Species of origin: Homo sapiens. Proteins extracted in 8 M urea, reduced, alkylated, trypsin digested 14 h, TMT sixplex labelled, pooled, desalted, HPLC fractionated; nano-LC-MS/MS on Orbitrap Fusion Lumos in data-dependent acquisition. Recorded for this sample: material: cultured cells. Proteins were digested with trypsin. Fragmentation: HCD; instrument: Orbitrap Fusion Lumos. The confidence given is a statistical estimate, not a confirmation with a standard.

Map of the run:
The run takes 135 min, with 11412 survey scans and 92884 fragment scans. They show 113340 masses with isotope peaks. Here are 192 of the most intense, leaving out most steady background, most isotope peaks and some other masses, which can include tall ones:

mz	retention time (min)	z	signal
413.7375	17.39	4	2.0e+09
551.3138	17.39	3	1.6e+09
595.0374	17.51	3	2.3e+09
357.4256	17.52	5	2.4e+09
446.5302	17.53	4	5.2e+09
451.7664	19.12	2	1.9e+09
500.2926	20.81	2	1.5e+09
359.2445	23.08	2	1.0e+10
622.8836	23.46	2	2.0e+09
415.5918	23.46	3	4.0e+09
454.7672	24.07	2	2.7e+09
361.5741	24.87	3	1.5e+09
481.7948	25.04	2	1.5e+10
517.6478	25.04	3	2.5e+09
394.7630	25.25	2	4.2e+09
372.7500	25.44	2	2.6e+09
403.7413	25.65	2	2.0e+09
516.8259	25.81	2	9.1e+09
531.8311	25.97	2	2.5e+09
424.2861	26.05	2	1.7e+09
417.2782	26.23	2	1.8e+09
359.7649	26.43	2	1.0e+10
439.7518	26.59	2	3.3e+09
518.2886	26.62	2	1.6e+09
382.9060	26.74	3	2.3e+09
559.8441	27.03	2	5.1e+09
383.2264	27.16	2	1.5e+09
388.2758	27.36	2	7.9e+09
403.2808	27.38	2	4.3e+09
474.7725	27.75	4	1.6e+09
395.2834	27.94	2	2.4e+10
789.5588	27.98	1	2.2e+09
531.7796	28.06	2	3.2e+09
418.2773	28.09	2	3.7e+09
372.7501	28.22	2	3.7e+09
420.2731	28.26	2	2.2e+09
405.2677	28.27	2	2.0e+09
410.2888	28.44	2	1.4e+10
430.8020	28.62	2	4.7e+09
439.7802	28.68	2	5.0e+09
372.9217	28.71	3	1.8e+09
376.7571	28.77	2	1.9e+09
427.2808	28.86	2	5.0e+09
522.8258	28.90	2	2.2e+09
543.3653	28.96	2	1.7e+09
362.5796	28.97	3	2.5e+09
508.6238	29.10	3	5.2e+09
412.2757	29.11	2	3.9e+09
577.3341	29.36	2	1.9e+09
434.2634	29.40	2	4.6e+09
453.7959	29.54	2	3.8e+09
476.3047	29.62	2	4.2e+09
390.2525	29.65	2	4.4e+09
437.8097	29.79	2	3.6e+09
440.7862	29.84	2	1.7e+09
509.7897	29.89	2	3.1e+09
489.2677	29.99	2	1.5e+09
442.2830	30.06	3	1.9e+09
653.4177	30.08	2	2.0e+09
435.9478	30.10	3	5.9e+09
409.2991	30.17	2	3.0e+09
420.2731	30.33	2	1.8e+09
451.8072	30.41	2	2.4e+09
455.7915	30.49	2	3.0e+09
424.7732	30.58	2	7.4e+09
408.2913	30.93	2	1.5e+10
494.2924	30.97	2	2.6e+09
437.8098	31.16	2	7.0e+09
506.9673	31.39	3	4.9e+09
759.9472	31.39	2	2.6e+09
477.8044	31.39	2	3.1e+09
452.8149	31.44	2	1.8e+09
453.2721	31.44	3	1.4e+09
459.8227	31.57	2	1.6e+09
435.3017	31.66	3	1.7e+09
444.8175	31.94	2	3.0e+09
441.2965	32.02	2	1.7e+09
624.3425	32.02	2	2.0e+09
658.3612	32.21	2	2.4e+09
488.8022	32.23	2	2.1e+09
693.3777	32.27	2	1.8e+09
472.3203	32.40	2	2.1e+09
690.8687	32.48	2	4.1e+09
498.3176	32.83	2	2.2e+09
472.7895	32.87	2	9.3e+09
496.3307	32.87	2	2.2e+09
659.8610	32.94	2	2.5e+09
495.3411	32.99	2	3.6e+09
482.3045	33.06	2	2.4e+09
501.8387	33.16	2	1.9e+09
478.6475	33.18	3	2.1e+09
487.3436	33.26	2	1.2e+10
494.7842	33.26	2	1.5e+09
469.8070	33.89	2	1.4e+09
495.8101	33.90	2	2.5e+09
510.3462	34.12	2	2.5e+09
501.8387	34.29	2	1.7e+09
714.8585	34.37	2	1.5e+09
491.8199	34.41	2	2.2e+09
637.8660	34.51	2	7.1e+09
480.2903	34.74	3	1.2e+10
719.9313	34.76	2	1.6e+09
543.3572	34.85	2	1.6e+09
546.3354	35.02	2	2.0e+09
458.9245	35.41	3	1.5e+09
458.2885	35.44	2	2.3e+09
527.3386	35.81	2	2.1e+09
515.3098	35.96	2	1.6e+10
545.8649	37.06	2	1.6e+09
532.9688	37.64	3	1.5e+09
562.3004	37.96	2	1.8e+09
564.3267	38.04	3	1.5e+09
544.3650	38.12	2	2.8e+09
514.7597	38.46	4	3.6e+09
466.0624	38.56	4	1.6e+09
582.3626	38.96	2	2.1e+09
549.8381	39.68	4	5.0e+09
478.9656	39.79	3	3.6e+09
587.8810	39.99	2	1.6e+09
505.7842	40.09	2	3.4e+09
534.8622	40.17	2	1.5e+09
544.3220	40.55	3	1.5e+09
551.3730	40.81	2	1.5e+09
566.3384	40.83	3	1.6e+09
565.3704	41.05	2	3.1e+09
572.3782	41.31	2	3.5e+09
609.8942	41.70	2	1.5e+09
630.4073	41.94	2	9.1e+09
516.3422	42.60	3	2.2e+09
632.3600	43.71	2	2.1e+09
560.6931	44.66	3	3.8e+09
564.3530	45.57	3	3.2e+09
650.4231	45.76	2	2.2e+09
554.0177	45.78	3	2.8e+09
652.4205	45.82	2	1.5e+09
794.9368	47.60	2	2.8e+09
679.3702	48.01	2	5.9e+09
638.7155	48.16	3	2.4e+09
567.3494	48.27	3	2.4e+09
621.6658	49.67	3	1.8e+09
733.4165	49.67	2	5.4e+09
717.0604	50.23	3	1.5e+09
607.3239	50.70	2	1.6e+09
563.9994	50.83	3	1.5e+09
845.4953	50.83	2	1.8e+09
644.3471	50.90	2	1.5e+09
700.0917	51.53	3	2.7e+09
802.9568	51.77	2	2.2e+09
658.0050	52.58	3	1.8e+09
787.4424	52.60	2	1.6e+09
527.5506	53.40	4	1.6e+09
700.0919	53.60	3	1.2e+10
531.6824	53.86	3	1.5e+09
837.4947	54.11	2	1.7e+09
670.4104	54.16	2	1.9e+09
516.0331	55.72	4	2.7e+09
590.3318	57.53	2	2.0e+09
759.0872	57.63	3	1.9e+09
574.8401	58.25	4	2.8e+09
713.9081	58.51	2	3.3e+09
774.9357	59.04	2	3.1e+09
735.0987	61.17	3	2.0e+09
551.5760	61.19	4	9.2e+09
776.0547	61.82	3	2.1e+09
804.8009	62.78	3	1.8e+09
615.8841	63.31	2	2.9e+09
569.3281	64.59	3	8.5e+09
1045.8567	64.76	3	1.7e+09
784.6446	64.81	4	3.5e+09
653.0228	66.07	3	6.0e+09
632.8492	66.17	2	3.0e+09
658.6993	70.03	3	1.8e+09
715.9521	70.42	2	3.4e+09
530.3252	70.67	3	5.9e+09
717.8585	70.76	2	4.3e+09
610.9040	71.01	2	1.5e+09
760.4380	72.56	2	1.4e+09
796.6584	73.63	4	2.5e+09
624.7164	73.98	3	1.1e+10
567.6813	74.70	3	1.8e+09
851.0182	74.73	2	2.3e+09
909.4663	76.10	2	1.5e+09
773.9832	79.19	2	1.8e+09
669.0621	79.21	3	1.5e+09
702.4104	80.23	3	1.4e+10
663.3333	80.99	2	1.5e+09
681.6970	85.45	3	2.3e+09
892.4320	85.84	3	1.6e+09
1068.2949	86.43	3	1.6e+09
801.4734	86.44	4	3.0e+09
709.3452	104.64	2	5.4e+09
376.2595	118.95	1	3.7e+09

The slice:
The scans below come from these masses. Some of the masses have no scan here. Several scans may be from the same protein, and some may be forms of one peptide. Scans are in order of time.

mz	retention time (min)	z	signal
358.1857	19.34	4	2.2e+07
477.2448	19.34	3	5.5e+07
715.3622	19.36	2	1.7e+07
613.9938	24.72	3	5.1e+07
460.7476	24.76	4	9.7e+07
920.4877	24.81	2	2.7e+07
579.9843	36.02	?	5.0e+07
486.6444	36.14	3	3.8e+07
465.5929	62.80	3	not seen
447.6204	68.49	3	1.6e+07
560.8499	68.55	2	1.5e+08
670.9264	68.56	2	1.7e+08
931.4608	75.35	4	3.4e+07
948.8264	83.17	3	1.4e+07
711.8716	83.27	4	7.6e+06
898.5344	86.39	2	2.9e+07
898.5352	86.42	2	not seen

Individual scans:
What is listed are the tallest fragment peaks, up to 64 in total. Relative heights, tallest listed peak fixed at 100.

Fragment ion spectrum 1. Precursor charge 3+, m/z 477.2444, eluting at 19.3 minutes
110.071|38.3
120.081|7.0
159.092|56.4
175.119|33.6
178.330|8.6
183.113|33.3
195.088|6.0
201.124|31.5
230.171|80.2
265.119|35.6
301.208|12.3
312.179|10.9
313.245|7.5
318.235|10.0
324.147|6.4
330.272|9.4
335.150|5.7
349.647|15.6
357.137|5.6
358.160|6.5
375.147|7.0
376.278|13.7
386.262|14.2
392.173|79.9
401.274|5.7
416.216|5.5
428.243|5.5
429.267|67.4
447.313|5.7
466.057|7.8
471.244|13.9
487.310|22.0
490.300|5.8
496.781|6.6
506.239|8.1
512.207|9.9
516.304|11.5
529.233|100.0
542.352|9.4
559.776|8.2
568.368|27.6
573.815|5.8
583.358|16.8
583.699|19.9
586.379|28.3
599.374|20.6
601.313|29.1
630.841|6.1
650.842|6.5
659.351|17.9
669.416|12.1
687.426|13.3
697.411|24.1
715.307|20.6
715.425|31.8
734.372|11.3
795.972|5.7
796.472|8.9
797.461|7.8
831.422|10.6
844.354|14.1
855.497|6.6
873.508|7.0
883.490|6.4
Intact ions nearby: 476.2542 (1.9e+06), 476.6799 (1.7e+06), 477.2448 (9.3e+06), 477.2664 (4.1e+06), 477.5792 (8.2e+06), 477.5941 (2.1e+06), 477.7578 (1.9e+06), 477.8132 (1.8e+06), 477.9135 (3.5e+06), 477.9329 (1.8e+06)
What each peak is:
ion	m/z
immonium H	110.07
immonium W	159.09
y1	175.12
internal HG	195.09
a2	201.12
cleaved tag	230.17
y4²⁺	265.12
internal WH	324.15
y2	335.15
y5-NH3²⁺	349.65
y5²⁺	358.16
y3-NH3	375.15
y3	392.17
parent-H2O³⁺	471.24
internal K[TMT6plex]E	487.31
y4-NH3	512.21
y4	529.23
b3-H2O	568.37
b3	586.38
y7²⁺	601.31
y8²⁺	650.84
a4	687.43
b4-H2O	697.41
y5	715.31
b4	715.43
y6	844.35
b5-H2O	883.49
Peptide matches: {"EVK[TMT6plex]EWHGC[Carbamidomethyl]R": "very high"}

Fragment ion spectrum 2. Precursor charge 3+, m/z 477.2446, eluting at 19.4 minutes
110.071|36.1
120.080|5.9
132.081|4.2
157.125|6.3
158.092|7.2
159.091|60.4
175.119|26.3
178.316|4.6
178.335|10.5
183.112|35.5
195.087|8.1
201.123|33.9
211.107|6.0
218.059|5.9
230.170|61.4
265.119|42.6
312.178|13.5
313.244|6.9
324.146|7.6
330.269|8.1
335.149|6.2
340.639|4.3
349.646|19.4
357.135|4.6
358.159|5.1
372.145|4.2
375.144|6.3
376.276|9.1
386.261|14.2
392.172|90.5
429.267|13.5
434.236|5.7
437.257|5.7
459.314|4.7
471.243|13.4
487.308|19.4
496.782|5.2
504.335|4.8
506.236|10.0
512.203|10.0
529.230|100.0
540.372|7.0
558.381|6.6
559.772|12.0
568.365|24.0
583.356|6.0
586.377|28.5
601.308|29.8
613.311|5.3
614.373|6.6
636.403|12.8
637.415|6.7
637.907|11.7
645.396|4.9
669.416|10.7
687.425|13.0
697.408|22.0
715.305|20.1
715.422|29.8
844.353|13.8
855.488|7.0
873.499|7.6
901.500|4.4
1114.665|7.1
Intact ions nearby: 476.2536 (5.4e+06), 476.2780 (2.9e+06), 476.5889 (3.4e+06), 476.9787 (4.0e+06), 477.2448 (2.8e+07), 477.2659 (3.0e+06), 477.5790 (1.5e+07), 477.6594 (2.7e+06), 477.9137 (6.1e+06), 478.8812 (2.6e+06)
The same precursor as scan 1 and at about the same time. The peaks in common include that scan's y2, y3, y4, y4²⁺, y5, y5²⁺, y6 and y7²⁺.
What each peak is:
ion	m/z
immonium H	110.07
y1-NH3	158.09
immonium W	159.09
y1	175.12
internal HG	195.09
a2	201.12
b2-H2O	211.11
internal GC[Carbamidomethyl]	218.06
cleaved tag	230.17
y4²⁺	265.12
internal WH	324.15
y2	335.15
y5-NH3²⁺	349.65
y5²⁺	358.16
y3-NH3	375.14
y3	392.17
internal K[TMT6plex]E-CO	459.31
parent-H2O³⁺	471.24
internal K[TMT6plex]E	487.31
y4-NH3	512.20
y4	529.23
a3	558.38
b3-H2O	568.37
b3	586.38
y7²⁺	601.31
a4	687.43
b4-H2O	697.41
y5	715.31
b4	715.42
y6	844.35
a5	873.50
b5	901.50
Peptide matches: {"EVK[TMT6plex]EWHGC[Carbamidomethyl]R": "very high"}

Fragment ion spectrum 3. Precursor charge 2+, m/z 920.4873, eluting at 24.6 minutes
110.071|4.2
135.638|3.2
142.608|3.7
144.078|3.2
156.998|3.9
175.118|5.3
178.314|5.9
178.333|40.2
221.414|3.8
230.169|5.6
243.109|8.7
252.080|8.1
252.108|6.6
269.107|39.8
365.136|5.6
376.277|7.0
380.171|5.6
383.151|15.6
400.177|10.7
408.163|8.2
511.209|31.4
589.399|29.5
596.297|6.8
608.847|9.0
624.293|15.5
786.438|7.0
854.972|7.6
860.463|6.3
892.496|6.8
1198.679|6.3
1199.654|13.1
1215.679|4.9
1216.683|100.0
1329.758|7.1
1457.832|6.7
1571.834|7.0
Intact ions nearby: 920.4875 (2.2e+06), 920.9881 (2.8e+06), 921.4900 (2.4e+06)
What each peak is:
ion	m/z
immonium H	110.07
y1	175.12
cleaved tag	230.17
internal NQ	243.11
internal HN	252.11
b2	269.11
b3-H2O	365.14
internal HNQ	380.17
b3	383.15
b4	511.21
y3	589.40
a5	596.30
y9²⁺	608.85
b5	624.29
y12²⁺	786.44
y13²⁺	854.97
y6	892.50
y9-H2O	1198.68
y9-NH3	1199.65
y9	1216.68
y10	1329.76
y11	1457.83
Peptide matches: {"MHNQIPQVTSDGK[TMT6plex]R": "very high"}

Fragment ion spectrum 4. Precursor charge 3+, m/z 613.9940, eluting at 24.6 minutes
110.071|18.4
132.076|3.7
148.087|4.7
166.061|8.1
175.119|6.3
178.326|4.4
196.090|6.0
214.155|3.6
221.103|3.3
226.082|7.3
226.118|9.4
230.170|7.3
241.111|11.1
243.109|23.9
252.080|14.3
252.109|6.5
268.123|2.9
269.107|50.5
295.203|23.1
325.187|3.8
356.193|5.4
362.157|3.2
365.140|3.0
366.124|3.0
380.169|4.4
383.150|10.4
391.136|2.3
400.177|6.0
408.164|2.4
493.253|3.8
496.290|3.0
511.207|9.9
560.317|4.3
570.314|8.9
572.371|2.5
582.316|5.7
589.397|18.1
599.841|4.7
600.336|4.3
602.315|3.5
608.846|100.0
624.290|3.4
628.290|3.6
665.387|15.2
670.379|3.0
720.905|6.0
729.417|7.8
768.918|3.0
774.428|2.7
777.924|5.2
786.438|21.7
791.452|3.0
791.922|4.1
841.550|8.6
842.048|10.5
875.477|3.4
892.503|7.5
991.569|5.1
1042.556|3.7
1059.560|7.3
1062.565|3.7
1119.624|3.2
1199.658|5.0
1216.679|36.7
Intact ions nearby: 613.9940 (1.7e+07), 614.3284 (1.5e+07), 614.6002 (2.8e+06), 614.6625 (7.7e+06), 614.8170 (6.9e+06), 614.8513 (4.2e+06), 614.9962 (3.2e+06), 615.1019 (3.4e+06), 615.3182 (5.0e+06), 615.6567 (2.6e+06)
The same neutral mass as scan 3, at another charge and at about the same time. Recurring here: scan 3's b4, b5, y1, y3, y6, y9, y9²⁺ and y12²⁺.
What each peak is:
ion	m/z
immonium H	110.07
y1	175.12
internal PQ	226.12
cleaved tag	230.17
a2	241.11
internal NQ	243.11
internal HN	252.11
b2	269.11
y3²⁺	295.20
internal PQV	325.19
internal NQI	356.19
b3-H2O	365.14
b3-NH3	366.12
internal HNQ	380.17
b3	383.15
internal HNQI	493.25
y7²⁺	496.29
b4	511.21
y8²⁺	560.32
y13³⁺	570.31
y3-NH3	572.37
y3	589.40
y9-H2O²⁺	599.84
y9-NH3²⁺	600.34
y9²⁺	608.85
b5	624.29
internal PQVTSD	628.29
y10²⁺	665.39
y11-NH3²⁺	720.91
y11²⁺	729.42
y5-NH3	774.43
y12-NH3²⁺	777.92
y12²⁺	786.44
y5	791.45
y6-NH3	875.48
y6	892.50
y7	991.57
y8	1119.62
y9-NH3	1199.66
y9	1216.68
Peptide matches: {"MHNQIPQVTSDGK[TMT6plex]R": "very high"}

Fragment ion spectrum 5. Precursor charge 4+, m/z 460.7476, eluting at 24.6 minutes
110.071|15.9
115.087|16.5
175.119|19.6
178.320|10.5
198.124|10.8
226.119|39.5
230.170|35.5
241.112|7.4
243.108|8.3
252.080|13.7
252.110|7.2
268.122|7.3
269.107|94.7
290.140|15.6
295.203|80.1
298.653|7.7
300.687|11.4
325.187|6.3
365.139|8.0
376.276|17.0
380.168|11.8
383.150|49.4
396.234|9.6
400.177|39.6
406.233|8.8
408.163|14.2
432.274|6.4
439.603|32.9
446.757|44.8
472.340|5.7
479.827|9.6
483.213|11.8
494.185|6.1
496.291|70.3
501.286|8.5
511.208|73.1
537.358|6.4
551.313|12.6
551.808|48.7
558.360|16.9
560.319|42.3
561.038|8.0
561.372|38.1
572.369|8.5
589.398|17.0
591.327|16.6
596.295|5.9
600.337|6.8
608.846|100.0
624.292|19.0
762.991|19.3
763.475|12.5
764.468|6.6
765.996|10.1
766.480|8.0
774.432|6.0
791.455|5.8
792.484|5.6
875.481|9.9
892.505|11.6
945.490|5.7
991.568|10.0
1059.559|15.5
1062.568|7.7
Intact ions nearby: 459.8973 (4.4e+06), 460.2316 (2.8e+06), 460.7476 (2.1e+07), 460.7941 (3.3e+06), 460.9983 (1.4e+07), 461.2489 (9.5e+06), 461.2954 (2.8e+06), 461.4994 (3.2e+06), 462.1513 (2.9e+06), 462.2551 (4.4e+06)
Same neutral mass as scan 4, at another charge and at about the same time. Recurring here: scan 4's y3, y3²⁺, y5, y6, y7, y7²⁺, y8²⁺ and y9²⁺.
What each peak is:
ion	m/z
immonium H	110.07
y1	175.12
internal PQ-CO	198.12
internal PQ	226.12
cleaved tag	230.17
a2	241.11
internal NQ	243.11
internal HN	252.11
b2	269.11
y3²⁺	295.20
internal PQV	325.19
b3-H2O	365.14
internal HNQ	380.17
b3	383.15
y5²⁺	396.23
y9³⁺	406.23
y6²⁺	446.76
a4	483.21
b4-NH3	494.19
y7²⁺	496.29
b4	511.21
y8-H2O²⁺	551.31
y8-NH3²⁺	551.81
y8²⁺	560.32
y3-NH3	572.37
y3	589.40
a5	596.30
y9-NH3²⁺	600.34
y9²⁺	608.85
b5	624.29
y5-NH3	774.43
y5	791.46
y6-NH3	875.48
y6	892.51
y7	991.57
Peptide matches: {"MHNQIPQVTSDGK[TMT6plex]R": "very high"}

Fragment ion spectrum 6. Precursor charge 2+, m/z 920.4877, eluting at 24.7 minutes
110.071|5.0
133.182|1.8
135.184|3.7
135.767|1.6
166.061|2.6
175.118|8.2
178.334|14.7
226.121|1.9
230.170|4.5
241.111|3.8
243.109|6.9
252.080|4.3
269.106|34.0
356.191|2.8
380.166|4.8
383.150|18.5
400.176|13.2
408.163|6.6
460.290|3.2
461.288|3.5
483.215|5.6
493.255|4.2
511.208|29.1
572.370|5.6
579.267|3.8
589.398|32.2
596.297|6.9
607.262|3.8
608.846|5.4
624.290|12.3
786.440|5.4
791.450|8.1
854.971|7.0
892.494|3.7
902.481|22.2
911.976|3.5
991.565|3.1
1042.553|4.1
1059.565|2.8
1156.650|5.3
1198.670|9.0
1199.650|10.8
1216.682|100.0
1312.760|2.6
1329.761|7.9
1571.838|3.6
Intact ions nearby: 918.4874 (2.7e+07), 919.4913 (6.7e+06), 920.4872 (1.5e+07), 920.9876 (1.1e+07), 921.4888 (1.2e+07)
Same neutral mass as scan 5, in a different charge state and at about the same time. Shared peaks include scan 5's b4, b5, y1, y3, y5, y6, y7 and y9²⁺.
What each peak is:
ion	m/z
immonium H	110.07
y1	175.12
cleaved tag	230.17
a2	241.11
internal NQ	243.11
b2	269.11
internal NQI	356.19
internal HNQ	380.17
b3	383.15
a4	483.22
b4	511.21
y3-NH3	572.37
y3	589.40
a5	596.30
b5-NH3	607.26
y9²⁺	608.85
b5	624.29
y12²⁺	786.44
y5	791.45
y13²⁺	854.97
y6	892.49
parent-NH3²⁺	911.98
y7	991.57
y9-H2O	1198.67
y9-NH3	1199.65
y9	1216.68
y10-NH3	1312.76
y10	1329.76
Peptide matches: {"MHNQIPQVTSDGK[TMT6plex]R": "very high"}

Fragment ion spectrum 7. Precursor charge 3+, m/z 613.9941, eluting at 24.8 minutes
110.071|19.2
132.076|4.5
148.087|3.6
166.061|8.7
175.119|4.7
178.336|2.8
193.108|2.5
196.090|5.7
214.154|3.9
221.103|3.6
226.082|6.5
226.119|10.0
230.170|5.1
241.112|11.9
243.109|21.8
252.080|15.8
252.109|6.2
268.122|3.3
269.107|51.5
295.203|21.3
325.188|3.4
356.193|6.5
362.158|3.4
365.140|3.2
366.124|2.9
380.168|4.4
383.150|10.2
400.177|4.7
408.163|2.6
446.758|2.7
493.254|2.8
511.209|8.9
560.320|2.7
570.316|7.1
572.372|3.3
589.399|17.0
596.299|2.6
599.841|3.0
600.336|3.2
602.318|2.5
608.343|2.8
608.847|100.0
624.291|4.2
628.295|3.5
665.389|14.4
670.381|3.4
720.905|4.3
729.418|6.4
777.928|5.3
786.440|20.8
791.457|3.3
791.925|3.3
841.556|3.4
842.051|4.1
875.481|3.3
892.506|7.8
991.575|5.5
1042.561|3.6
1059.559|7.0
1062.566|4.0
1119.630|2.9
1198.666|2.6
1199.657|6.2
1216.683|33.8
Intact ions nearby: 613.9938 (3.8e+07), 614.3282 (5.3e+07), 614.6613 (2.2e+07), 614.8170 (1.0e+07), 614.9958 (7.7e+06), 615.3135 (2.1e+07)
The same precursor as scan 4 and at about the same time. Shared peaks include scan 4's y8, y8²⁺, y9, y9²⁺, y10²⁺, y11²⁺, y12²⁺ and y13³⁺.
What each peak is:
ion	m/z
immonium H	110.07
y1	175.12
internal PQ	226.12
cleaved tag	230.17
a2	241.11
internal NQ	243.11
internal HN	252.11
b2	269.11
y3²⁺	295.20
internal PQV	325.19
internal NQI	356.19
b3-H2O	365.14
b3-NH3	366.12
internal HNQ	380.17
b3	383.15
y6²⁺	446.76
internal HNQI	493.25
b4	511.21
y8²⁺	560.32
y13³⁺	570.32
y3-NH3	572.37
y3	589.40
a5	596.30
y9-H2O²⁺	599.84
y9-NH3²⁺	600.34
y9²⁺	608.85
b5	624.29
internal PQVTSD	628.30
y10²⁺	665.39
y11-NH3²⁺	720.91
y11²⁺	729.42
y12-NH3²⁺	777.93
y12²⁺	786.44
y5	791.46
y6-NH3	875.48
y6	892.51
y7	991.58
y8	1119.63
y9-H2O	1198.67
y9-NH3	1199.66
y9	1216.68
Peptide matches: {"MHNQIPQVTSDGK[TMT6plex]R": "very high"}

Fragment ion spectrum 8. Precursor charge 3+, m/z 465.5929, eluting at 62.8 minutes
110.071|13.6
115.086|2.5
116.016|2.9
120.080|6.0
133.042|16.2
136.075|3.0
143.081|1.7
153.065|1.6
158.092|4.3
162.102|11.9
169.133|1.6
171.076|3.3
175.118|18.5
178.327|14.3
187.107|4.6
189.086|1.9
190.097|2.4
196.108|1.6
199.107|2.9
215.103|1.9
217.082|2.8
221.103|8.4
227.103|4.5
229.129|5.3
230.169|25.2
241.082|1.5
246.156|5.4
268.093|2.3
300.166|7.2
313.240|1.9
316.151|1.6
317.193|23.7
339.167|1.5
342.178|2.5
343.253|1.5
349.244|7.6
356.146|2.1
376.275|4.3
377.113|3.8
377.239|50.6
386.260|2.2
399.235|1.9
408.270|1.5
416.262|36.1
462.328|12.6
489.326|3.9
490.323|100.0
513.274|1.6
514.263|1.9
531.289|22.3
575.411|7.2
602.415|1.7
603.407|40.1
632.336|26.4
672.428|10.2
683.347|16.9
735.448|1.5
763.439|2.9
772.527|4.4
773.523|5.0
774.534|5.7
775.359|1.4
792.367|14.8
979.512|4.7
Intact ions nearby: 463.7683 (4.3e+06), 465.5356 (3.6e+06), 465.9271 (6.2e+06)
What each peak is:
ion	m/z
internal AA-CO	115.09
immonium F	120.08
immonium C(cam)	133.04
internal AA	143.08
y1-NH3	158.09
y1	175.12
internal DV-CO	187.11
internal TD-CO	189.09
internal DV	215.10
internal TD	217.08
y2-NH3	229.13
cleaved tag	230.17
y2	246.16
y3-NH3	300.17
internal TDV	316.15
y3	317.19
a1	349.24
internal C[Carbamidomethyl]TD	377.11
b1	377.24
y4-NH3	399.24
y4	416.26
a2	462.33
b2	490.32
y5-H2O	513.27
y5-NH3	514.26
y5	531.29
a3	575.41
b3	603.41
y6	632.34
b4	763.44
y7	792.37
b6	979.51
Peptide matches: {"[TMT6plex]-FLIC[Carbamidomethyl]TDVAAR": "very high"}

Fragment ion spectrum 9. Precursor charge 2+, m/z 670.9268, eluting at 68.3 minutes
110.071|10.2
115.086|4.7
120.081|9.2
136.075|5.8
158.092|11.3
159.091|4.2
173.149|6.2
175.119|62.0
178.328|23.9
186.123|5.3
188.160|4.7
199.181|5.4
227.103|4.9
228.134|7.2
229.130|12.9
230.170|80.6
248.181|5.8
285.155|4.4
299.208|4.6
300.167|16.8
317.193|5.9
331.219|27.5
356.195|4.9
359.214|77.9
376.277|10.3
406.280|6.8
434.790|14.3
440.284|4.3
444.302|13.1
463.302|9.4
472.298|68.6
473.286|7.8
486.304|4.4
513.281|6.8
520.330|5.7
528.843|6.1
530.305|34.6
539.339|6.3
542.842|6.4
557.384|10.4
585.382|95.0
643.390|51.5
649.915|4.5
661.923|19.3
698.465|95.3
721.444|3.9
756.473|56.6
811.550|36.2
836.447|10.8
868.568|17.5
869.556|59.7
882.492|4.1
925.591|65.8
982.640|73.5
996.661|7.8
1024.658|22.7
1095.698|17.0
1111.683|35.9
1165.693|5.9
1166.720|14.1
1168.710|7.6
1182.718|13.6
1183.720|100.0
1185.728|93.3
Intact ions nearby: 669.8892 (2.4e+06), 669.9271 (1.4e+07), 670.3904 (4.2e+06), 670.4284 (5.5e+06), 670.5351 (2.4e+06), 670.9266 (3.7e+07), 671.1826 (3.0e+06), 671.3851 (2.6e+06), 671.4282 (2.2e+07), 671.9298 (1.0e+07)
What each peak is:
ion	m/z
y1-NH3	158.09
y1	175.12
internal IGG	228.13
y2-NH3	229.13
cleaved tag	230.17
internal GGVA	285.16
y3-NH3	300.17
y3	317.19
a1	331.22
b1	359.21
a2	444.30
b2	472.30
y5	473.29
y6-NH3	513.28
y6	530.31
a3	557.38
b3	585.38
y7	643.39
parent-H2O²⁺	661.92
b4	698.47
y8	756.47
b5	811.55
b6	868.57
y9	869.56
b7	925.59
y10	982.64
a8	996.66
b8	1024.66
b9	1095.70
Peptide matches: {"[TMT6plex]-ELLIIGGVAAR": "very high"}

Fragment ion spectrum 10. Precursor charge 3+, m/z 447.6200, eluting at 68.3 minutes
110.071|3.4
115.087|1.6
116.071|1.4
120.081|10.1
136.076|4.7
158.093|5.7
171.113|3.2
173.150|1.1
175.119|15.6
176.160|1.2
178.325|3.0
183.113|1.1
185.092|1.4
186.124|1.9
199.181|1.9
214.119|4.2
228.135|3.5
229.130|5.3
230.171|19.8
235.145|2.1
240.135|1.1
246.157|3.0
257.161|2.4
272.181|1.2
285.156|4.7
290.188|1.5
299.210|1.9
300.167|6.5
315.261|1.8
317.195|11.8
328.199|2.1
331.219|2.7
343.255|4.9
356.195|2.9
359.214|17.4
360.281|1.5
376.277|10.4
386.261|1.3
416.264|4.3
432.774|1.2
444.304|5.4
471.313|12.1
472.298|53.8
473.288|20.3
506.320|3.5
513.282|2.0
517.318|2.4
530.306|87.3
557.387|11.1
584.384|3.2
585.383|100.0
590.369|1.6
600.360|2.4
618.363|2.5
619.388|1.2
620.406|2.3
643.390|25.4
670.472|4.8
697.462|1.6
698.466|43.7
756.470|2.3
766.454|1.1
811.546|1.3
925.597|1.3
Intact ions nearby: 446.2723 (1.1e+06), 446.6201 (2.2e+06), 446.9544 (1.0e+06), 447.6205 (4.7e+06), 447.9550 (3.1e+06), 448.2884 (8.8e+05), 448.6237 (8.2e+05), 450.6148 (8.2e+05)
The same neutral mass as scan 9, at another charge and at about the same time. Shared peaks include that scan's b5, b7, y1, y3, y5, y6, y7 and y8.
What each peak is:
ion	m/z
y1-NH3	158.09
internal IG	171.11
y1	175.12
internal GGV	214.12
internal IGG	228.14
y2-NH3	229.13
cleaved tag	230.17
y2	246.16
internal GGVA	285.16
y3-NH3	300.17
y3	317.20
a1	331.22
b1	359.21
y4	416.26
a2	444.30
b2	472.30
y5	473.29
y6-NH3	513.28
y6	530.31
a3	557.39
b3	585.38
y7	643.39
a4	670.47
b4	698.47
y8	756.47
b5	811.55
b7	925.60
Peptide matches: {"[TMT6plex]-ELLIIGGVAAR": "very high"}

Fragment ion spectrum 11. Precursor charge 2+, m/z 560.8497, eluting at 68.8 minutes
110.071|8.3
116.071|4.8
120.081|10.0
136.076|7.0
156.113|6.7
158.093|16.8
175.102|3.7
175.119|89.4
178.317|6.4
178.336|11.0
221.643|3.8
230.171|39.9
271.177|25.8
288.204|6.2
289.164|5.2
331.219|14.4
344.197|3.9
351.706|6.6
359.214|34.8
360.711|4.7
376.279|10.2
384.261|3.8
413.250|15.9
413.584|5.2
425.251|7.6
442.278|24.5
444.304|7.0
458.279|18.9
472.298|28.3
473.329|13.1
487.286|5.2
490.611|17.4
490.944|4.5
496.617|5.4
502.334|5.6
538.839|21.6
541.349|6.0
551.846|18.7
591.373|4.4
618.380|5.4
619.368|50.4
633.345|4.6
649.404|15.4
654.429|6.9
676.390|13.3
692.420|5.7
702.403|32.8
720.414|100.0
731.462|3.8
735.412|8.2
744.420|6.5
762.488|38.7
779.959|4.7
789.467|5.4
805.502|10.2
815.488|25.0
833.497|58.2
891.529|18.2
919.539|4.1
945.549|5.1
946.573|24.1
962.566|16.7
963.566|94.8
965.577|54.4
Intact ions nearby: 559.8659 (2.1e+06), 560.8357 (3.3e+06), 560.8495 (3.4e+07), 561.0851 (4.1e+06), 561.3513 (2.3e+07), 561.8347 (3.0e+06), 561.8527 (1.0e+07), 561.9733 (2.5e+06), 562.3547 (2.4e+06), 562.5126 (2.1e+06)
What each peak is:
ion	m/z
immonium F	120.08
y1-NH3	158.09
y1	175.12
cleaved tag	230.17
y2-NH3	271.18
y2	288.20
a1	331.22
b1	359.21
y3-NH3	384.26
a2	444.30
b2	472.30
parent-H2O²⁺	551.85
y5	649.40
a4	692.42
b4-H2O	702.40
b4	720.41
y6	762.49
a5	805.50
b5-H2O	815.49
b5	833.50
Peptide matches: {"[TMT6plex]-ELTFLLR": "low", "[TMT6plex]-ELFTLLR": "low"}

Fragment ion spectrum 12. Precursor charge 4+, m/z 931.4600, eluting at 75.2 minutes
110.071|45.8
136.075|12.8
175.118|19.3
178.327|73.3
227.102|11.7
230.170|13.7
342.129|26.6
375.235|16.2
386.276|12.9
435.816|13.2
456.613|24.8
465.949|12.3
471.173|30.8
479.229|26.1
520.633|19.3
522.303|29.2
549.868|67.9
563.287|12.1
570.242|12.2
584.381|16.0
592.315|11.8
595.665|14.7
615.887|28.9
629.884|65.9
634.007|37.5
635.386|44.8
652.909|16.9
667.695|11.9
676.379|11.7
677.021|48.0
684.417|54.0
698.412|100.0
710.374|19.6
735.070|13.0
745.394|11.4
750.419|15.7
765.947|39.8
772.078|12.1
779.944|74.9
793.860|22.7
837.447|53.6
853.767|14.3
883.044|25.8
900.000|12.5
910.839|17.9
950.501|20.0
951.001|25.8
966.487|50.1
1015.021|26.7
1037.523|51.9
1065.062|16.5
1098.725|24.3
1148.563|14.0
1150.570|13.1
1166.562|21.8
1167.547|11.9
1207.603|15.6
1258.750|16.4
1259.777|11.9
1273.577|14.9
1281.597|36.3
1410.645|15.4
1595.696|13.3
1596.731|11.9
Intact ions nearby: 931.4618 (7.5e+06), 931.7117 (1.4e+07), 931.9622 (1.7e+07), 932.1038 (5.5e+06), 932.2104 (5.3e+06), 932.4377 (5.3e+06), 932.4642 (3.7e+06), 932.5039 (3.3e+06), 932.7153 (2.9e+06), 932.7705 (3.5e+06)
What each peak is:
ion	m/z
immonium H	110.07
immonium Y	136.08
y1	175.12
internal PE	227.10
cleaved tag	230.17
internal PED	342.13
y3	375.24
b3²⁺	386.28
b4²⁺	435.82
b8³⁺	465.95
internal PEDE	471.17
y4	522.30
b6²⁺	549.87
internal PEDEV	570.24
b11³⁺	595.67
b7²⁺	629.88
b12³⁺	634.01
y5	635.39
b13³⁺	677.02
b8²⁺	698.41
y6	750.42
b9²⁺	779.94
y7	837.45
b12²⁺	950.50
b12²⁺+i	951.00
y8	966.49
b13²⁺	1015.02
y9	1037.52
b6	1098.73
y10-H2O	1148.56
y10	1166.56
b7	1258.75
y11	1281.60
y12	1410.65
y14	1595.70
Peptide matches: {"[TMT6plex]-K[TMT6plex]ALVLDC[Carbamidomethyl]HYPEDEVGQEDEAESDIFSIR": "very high"}

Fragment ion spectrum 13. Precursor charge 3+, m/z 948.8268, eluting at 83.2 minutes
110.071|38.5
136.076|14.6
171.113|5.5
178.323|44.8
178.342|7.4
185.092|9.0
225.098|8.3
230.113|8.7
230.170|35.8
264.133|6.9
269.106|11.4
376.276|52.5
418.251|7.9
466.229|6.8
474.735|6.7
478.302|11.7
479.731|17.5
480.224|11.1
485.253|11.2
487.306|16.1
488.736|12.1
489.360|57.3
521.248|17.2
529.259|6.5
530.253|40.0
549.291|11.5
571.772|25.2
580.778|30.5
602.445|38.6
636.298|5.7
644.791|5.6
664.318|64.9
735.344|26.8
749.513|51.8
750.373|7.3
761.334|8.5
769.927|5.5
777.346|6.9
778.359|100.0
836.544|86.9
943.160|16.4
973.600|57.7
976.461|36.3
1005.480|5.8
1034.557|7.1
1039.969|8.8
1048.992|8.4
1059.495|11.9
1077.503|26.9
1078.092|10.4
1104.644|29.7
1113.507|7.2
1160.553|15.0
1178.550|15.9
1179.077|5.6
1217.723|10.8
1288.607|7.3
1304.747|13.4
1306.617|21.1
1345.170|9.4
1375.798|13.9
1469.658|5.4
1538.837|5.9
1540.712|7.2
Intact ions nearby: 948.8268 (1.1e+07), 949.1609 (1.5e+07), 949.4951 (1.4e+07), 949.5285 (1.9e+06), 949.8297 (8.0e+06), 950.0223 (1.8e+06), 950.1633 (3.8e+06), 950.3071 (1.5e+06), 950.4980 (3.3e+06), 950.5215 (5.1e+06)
What each peak is:
ion	m/z
immonium H	110.07
immonium Y	136.08
internal HS	225.10
internal TQ	230.11
cleaved tag	230.17
internal MH	269.11
y1	376.28
b2	418.25
y6-H2O²⁺	478.30
internal HSFI	485.25
y6²⁺	487.31
y2	489.36
internal PTTTQ	529.26
b3	549.29
y3	602.45
b4	664.32
y4	749.51
b5-NH3	761.33
y11²⁺	769.93
b5	778.36
y5	836.54
parent-NH3³⁺	943.16
y6	973.60
b7	976.46
b17-NH3²⁺	1039.97
b8-H2O	1059.50
b8	1077.50
y7	1104.64
b18-NH3²⁺	1113.51
b9-H2O	1160.55
b9	1178.55
y8	1217.72
b10-H2O	1288.61
y9	1304.75
b10	1306.62
y10	1375.80
b12	1540.71
Peptide matches: {"[TMT6plex]-STMDNPTTTQYASLMHSFILK[TMT6plex]": "very high"}

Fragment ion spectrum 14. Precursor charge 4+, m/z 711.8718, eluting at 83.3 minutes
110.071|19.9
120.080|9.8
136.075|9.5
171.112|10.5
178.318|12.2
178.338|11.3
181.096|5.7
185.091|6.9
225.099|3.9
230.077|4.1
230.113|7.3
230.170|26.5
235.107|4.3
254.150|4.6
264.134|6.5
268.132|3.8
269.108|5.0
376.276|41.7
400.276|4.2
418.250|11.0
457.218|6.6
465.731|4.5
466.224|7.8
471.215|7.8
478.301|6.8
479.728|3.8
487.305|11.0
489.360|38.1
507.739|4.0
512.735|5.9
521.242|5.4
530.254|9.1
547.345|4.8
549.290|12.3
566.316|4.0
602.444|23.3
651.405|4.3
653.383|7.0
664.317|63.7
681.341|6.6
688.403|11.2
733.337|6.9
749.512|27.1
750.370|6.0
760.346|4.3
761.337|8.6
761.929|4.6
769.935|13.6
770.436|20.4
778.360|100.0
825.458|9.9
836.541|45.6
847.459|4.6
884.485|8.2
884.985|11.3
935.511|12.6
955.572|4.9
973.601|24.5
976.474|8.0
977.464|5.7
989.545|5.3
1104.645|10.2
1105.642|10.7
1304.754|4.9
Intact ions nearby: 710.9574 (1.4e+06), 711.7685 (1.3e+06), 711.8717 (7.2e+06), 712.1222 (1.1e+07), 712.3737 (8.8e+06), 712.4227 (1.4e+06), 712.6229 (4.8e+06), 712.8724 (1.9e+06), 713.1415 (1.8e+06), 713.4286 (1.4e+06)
The same neutral mass as scan 13, in a different charge state and at about the same time. Recurring here: that scan's y3, y4, y5, y6, y6²⁺, y7, y9 and y11²⁺.
What each peak is:
ion	m/z
immonium H	110.07
immonium F	120.08
immonium Y	136.08
internal HS	225.10
internal DN	230.08
internal TQ	230.11
cleaved tag	230.17
internal YA	235.11
internal MH	269.11
y1	376.28
b2	418.25
y6-H2O²⁺	478.30
y6²⁺	487.31
y2	489.36
b3	549.29
y3	602.44
b4	664.32
y10²⁺	688.40
y4	749.51
a5	750.37
b5-H2O	760.35
b5-NH3	761.34
y11²⁺	769.94
y11²⁺+i	770.44
b5	778.36
y5	836.54
y13²⁺	884.49
y13²⁺+i	884.99
y6	973.60
y7	1104.65
y7+i	1105.64
y9	1304.75
Peptide matches: {"[TMT6plex]-STMDNPTTTQYASLMHSFILK[TMT6plex]": "very high"}

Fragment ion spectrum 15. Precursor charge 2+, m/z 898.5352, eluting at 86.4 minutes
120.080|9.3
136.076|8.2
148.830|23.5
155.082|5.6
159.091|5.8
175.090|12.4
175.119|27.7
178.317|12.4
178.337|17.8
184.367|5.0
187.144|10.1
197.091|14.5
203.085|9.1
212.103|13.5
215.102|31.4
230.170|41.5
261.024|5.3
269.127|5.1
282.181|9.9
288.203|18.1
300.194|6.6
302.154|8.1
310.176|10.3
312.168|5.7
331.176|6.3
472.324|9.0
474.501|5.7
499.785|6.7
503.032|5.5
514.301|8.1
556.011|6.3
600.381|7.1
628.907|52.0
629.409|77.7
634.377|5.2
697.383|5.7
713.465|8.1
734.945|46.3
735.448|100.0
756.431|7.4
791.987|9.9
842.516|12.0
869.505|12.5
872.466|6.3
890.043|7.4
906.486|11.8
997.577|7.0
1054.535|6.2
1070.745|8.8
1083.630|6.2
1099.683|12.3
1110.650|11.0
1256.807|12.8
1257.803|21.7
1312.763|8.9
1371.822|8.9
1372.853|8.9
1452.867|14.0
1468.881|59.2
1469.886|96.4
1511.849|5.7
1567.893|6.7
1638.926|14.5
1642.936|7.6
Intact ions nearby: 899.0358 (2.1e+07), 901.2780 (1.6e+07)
What each peak is:
ion	m/z
immonium W	159.09
y1	175.12
b2-H2O	197.09
b2	215.10
cleaved tag	230.17
a3	300.19
b3-H2O	310.18
y4	472.32
y5	600.38
y8²⁺	628.91
y8²⁺+i	629.41
y6	713.47
y10²⁺	734.95
internal PDWK[TMT6plex]L	869.51
y8	1256.81
y9	1371.82
y10	1468.88
y10+i	1469.89
Peptide matches: {"[Acetyl]-ATIPDWK[TMT6plex]LQLLAR": "very high"}

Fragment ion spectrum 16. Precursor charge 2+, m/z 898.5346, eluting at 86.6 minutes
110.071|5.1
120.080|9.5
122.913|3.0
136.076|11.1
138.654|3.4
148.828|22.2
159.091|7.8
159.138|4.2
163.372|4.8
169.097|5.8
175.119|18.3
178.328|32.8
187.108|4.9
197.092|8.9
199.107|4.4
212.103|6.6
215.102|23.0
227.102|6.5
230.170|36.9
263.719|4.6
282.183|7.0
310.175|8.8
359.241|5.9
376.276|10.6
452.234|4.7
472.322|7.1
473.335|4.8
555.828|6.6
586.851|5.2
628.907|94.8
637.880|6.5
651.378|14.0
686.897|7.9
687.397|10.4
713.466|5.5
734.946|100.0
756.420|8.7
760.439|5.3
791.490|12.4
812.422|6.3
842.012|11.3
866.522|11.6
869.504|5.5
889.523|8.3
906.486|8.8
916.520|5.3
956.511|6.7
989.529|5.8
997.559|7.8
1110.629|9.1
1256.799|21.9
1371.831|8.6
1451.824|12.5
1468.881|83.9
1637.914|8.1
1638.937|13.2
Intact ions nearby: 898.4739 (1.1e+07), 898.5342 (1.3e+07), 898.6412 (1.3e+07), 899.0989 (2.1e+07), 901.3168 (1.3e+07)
Same precursor as scan 15 and at about the same time. Recurring here: that scan's y1, y4, y6, y8, y8²⁺, y9, y10 and y10²⁺.
What each peak is:
ion	m/z
immonium W	159.09
y1	175.12
a2	187.11
b2-H2O	197.09
b2	215.10
cleaved tag	230.17
b3-H2O	310.18
y3	359.24
y4	472.32
y8²⁺	628.91
y6	713.47
y10²⁺	734.95
internal PDWK[TMT6plex]	756.42
y11²⁺	791.49
y12²⁺	842.01
internal PDWK[TMT6plex]L	869.50
parent-H2O²⁺	889.52
internal PDWK[TMT6plex]LQ	997.56
y8	1256.80
y9	1371.83
y10	1468.88
Peptide matches: {"[Acetyl]-ATIPDWK[TMT6plex]LQLLAR": "very high"}

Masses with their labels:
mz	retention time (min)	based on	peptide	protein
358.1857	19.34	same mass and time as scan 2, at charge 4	EVK[TMT6plex]EWHGC[Carbamidomethyl]R	DDX1
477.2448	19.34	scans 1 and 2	EVK[TMT6plex]EWHGC[Carbamidomethyl]R	DDX1
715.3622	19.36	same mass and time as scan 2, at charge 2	EVK[TMT6plex]EWHGC[Carbamidomethyl]R	DDX1
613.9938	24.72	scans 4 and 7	MHNQIPQVTSDGK[TMT6plex]R	DDX1
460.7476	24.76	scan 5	MHNQIPQVTSDGK[TMT6plex]R	DDX1
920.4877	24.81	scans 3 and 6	MHNQIPQVTSDGK[TMT6plex]R	DDX1
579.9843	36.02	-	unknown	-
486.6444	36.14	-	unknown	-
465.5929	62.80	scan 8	[TMT6plex]-FLIC[Carbamidomethyl]TDVAAR	DDX1
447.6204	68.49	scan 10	[TMT6plex]-ELLIIGGVAAR	DDX1
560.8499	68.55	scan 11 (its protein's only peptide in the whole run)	[TMT6plex]-ELTFLLR (only a guess)	AGBL3, if the peptide is right (rests on one peptide)
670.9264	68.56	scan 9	[TMT6plex]-ELLIIGGVAAR	DDX1
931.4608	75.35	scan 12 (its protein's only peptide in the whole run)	[TMT6plex]-K[TMT6plex]ALVLDC[Carbamidomethyl]HYPEDEVGQEDEAESDIFSIR	C1QBP (rests on one peptide)
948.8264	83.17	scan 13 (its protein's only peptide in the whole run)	[TMT6plex]-STMDNPTTTQYASLMHSFILK[TMT6plex]	DYNLRB1 (rests on one peptide)
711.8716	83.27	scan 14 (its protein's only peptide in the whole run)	[TMT6plex]-STMDNPTTTQYASLMHSFILK[TMT6plex]	DYNLRB1 (rests on one peptide)
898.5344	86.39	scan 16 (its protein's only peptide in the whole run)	[Acetyl]-ATIPDWK[TMT6plex]LQLLAR	PPP1R18 (rests on one peptide)
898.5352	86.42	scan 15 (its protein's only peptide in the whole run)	[Acetyl]-ATIPDWK[TMT6plex]LQLLAR	PPP1R18 (rests on one peptide)

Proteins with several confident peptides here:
- Scans 1, 2, 3, 4, 5, 6, 7, 8, 9 and 10: 4 peptides of ATP-dependent RNA helicase DDX1 (DDX1, Q92499). These scans cover residues 115-123, 320-330, 387-400 and 568-577 of its 740 residues.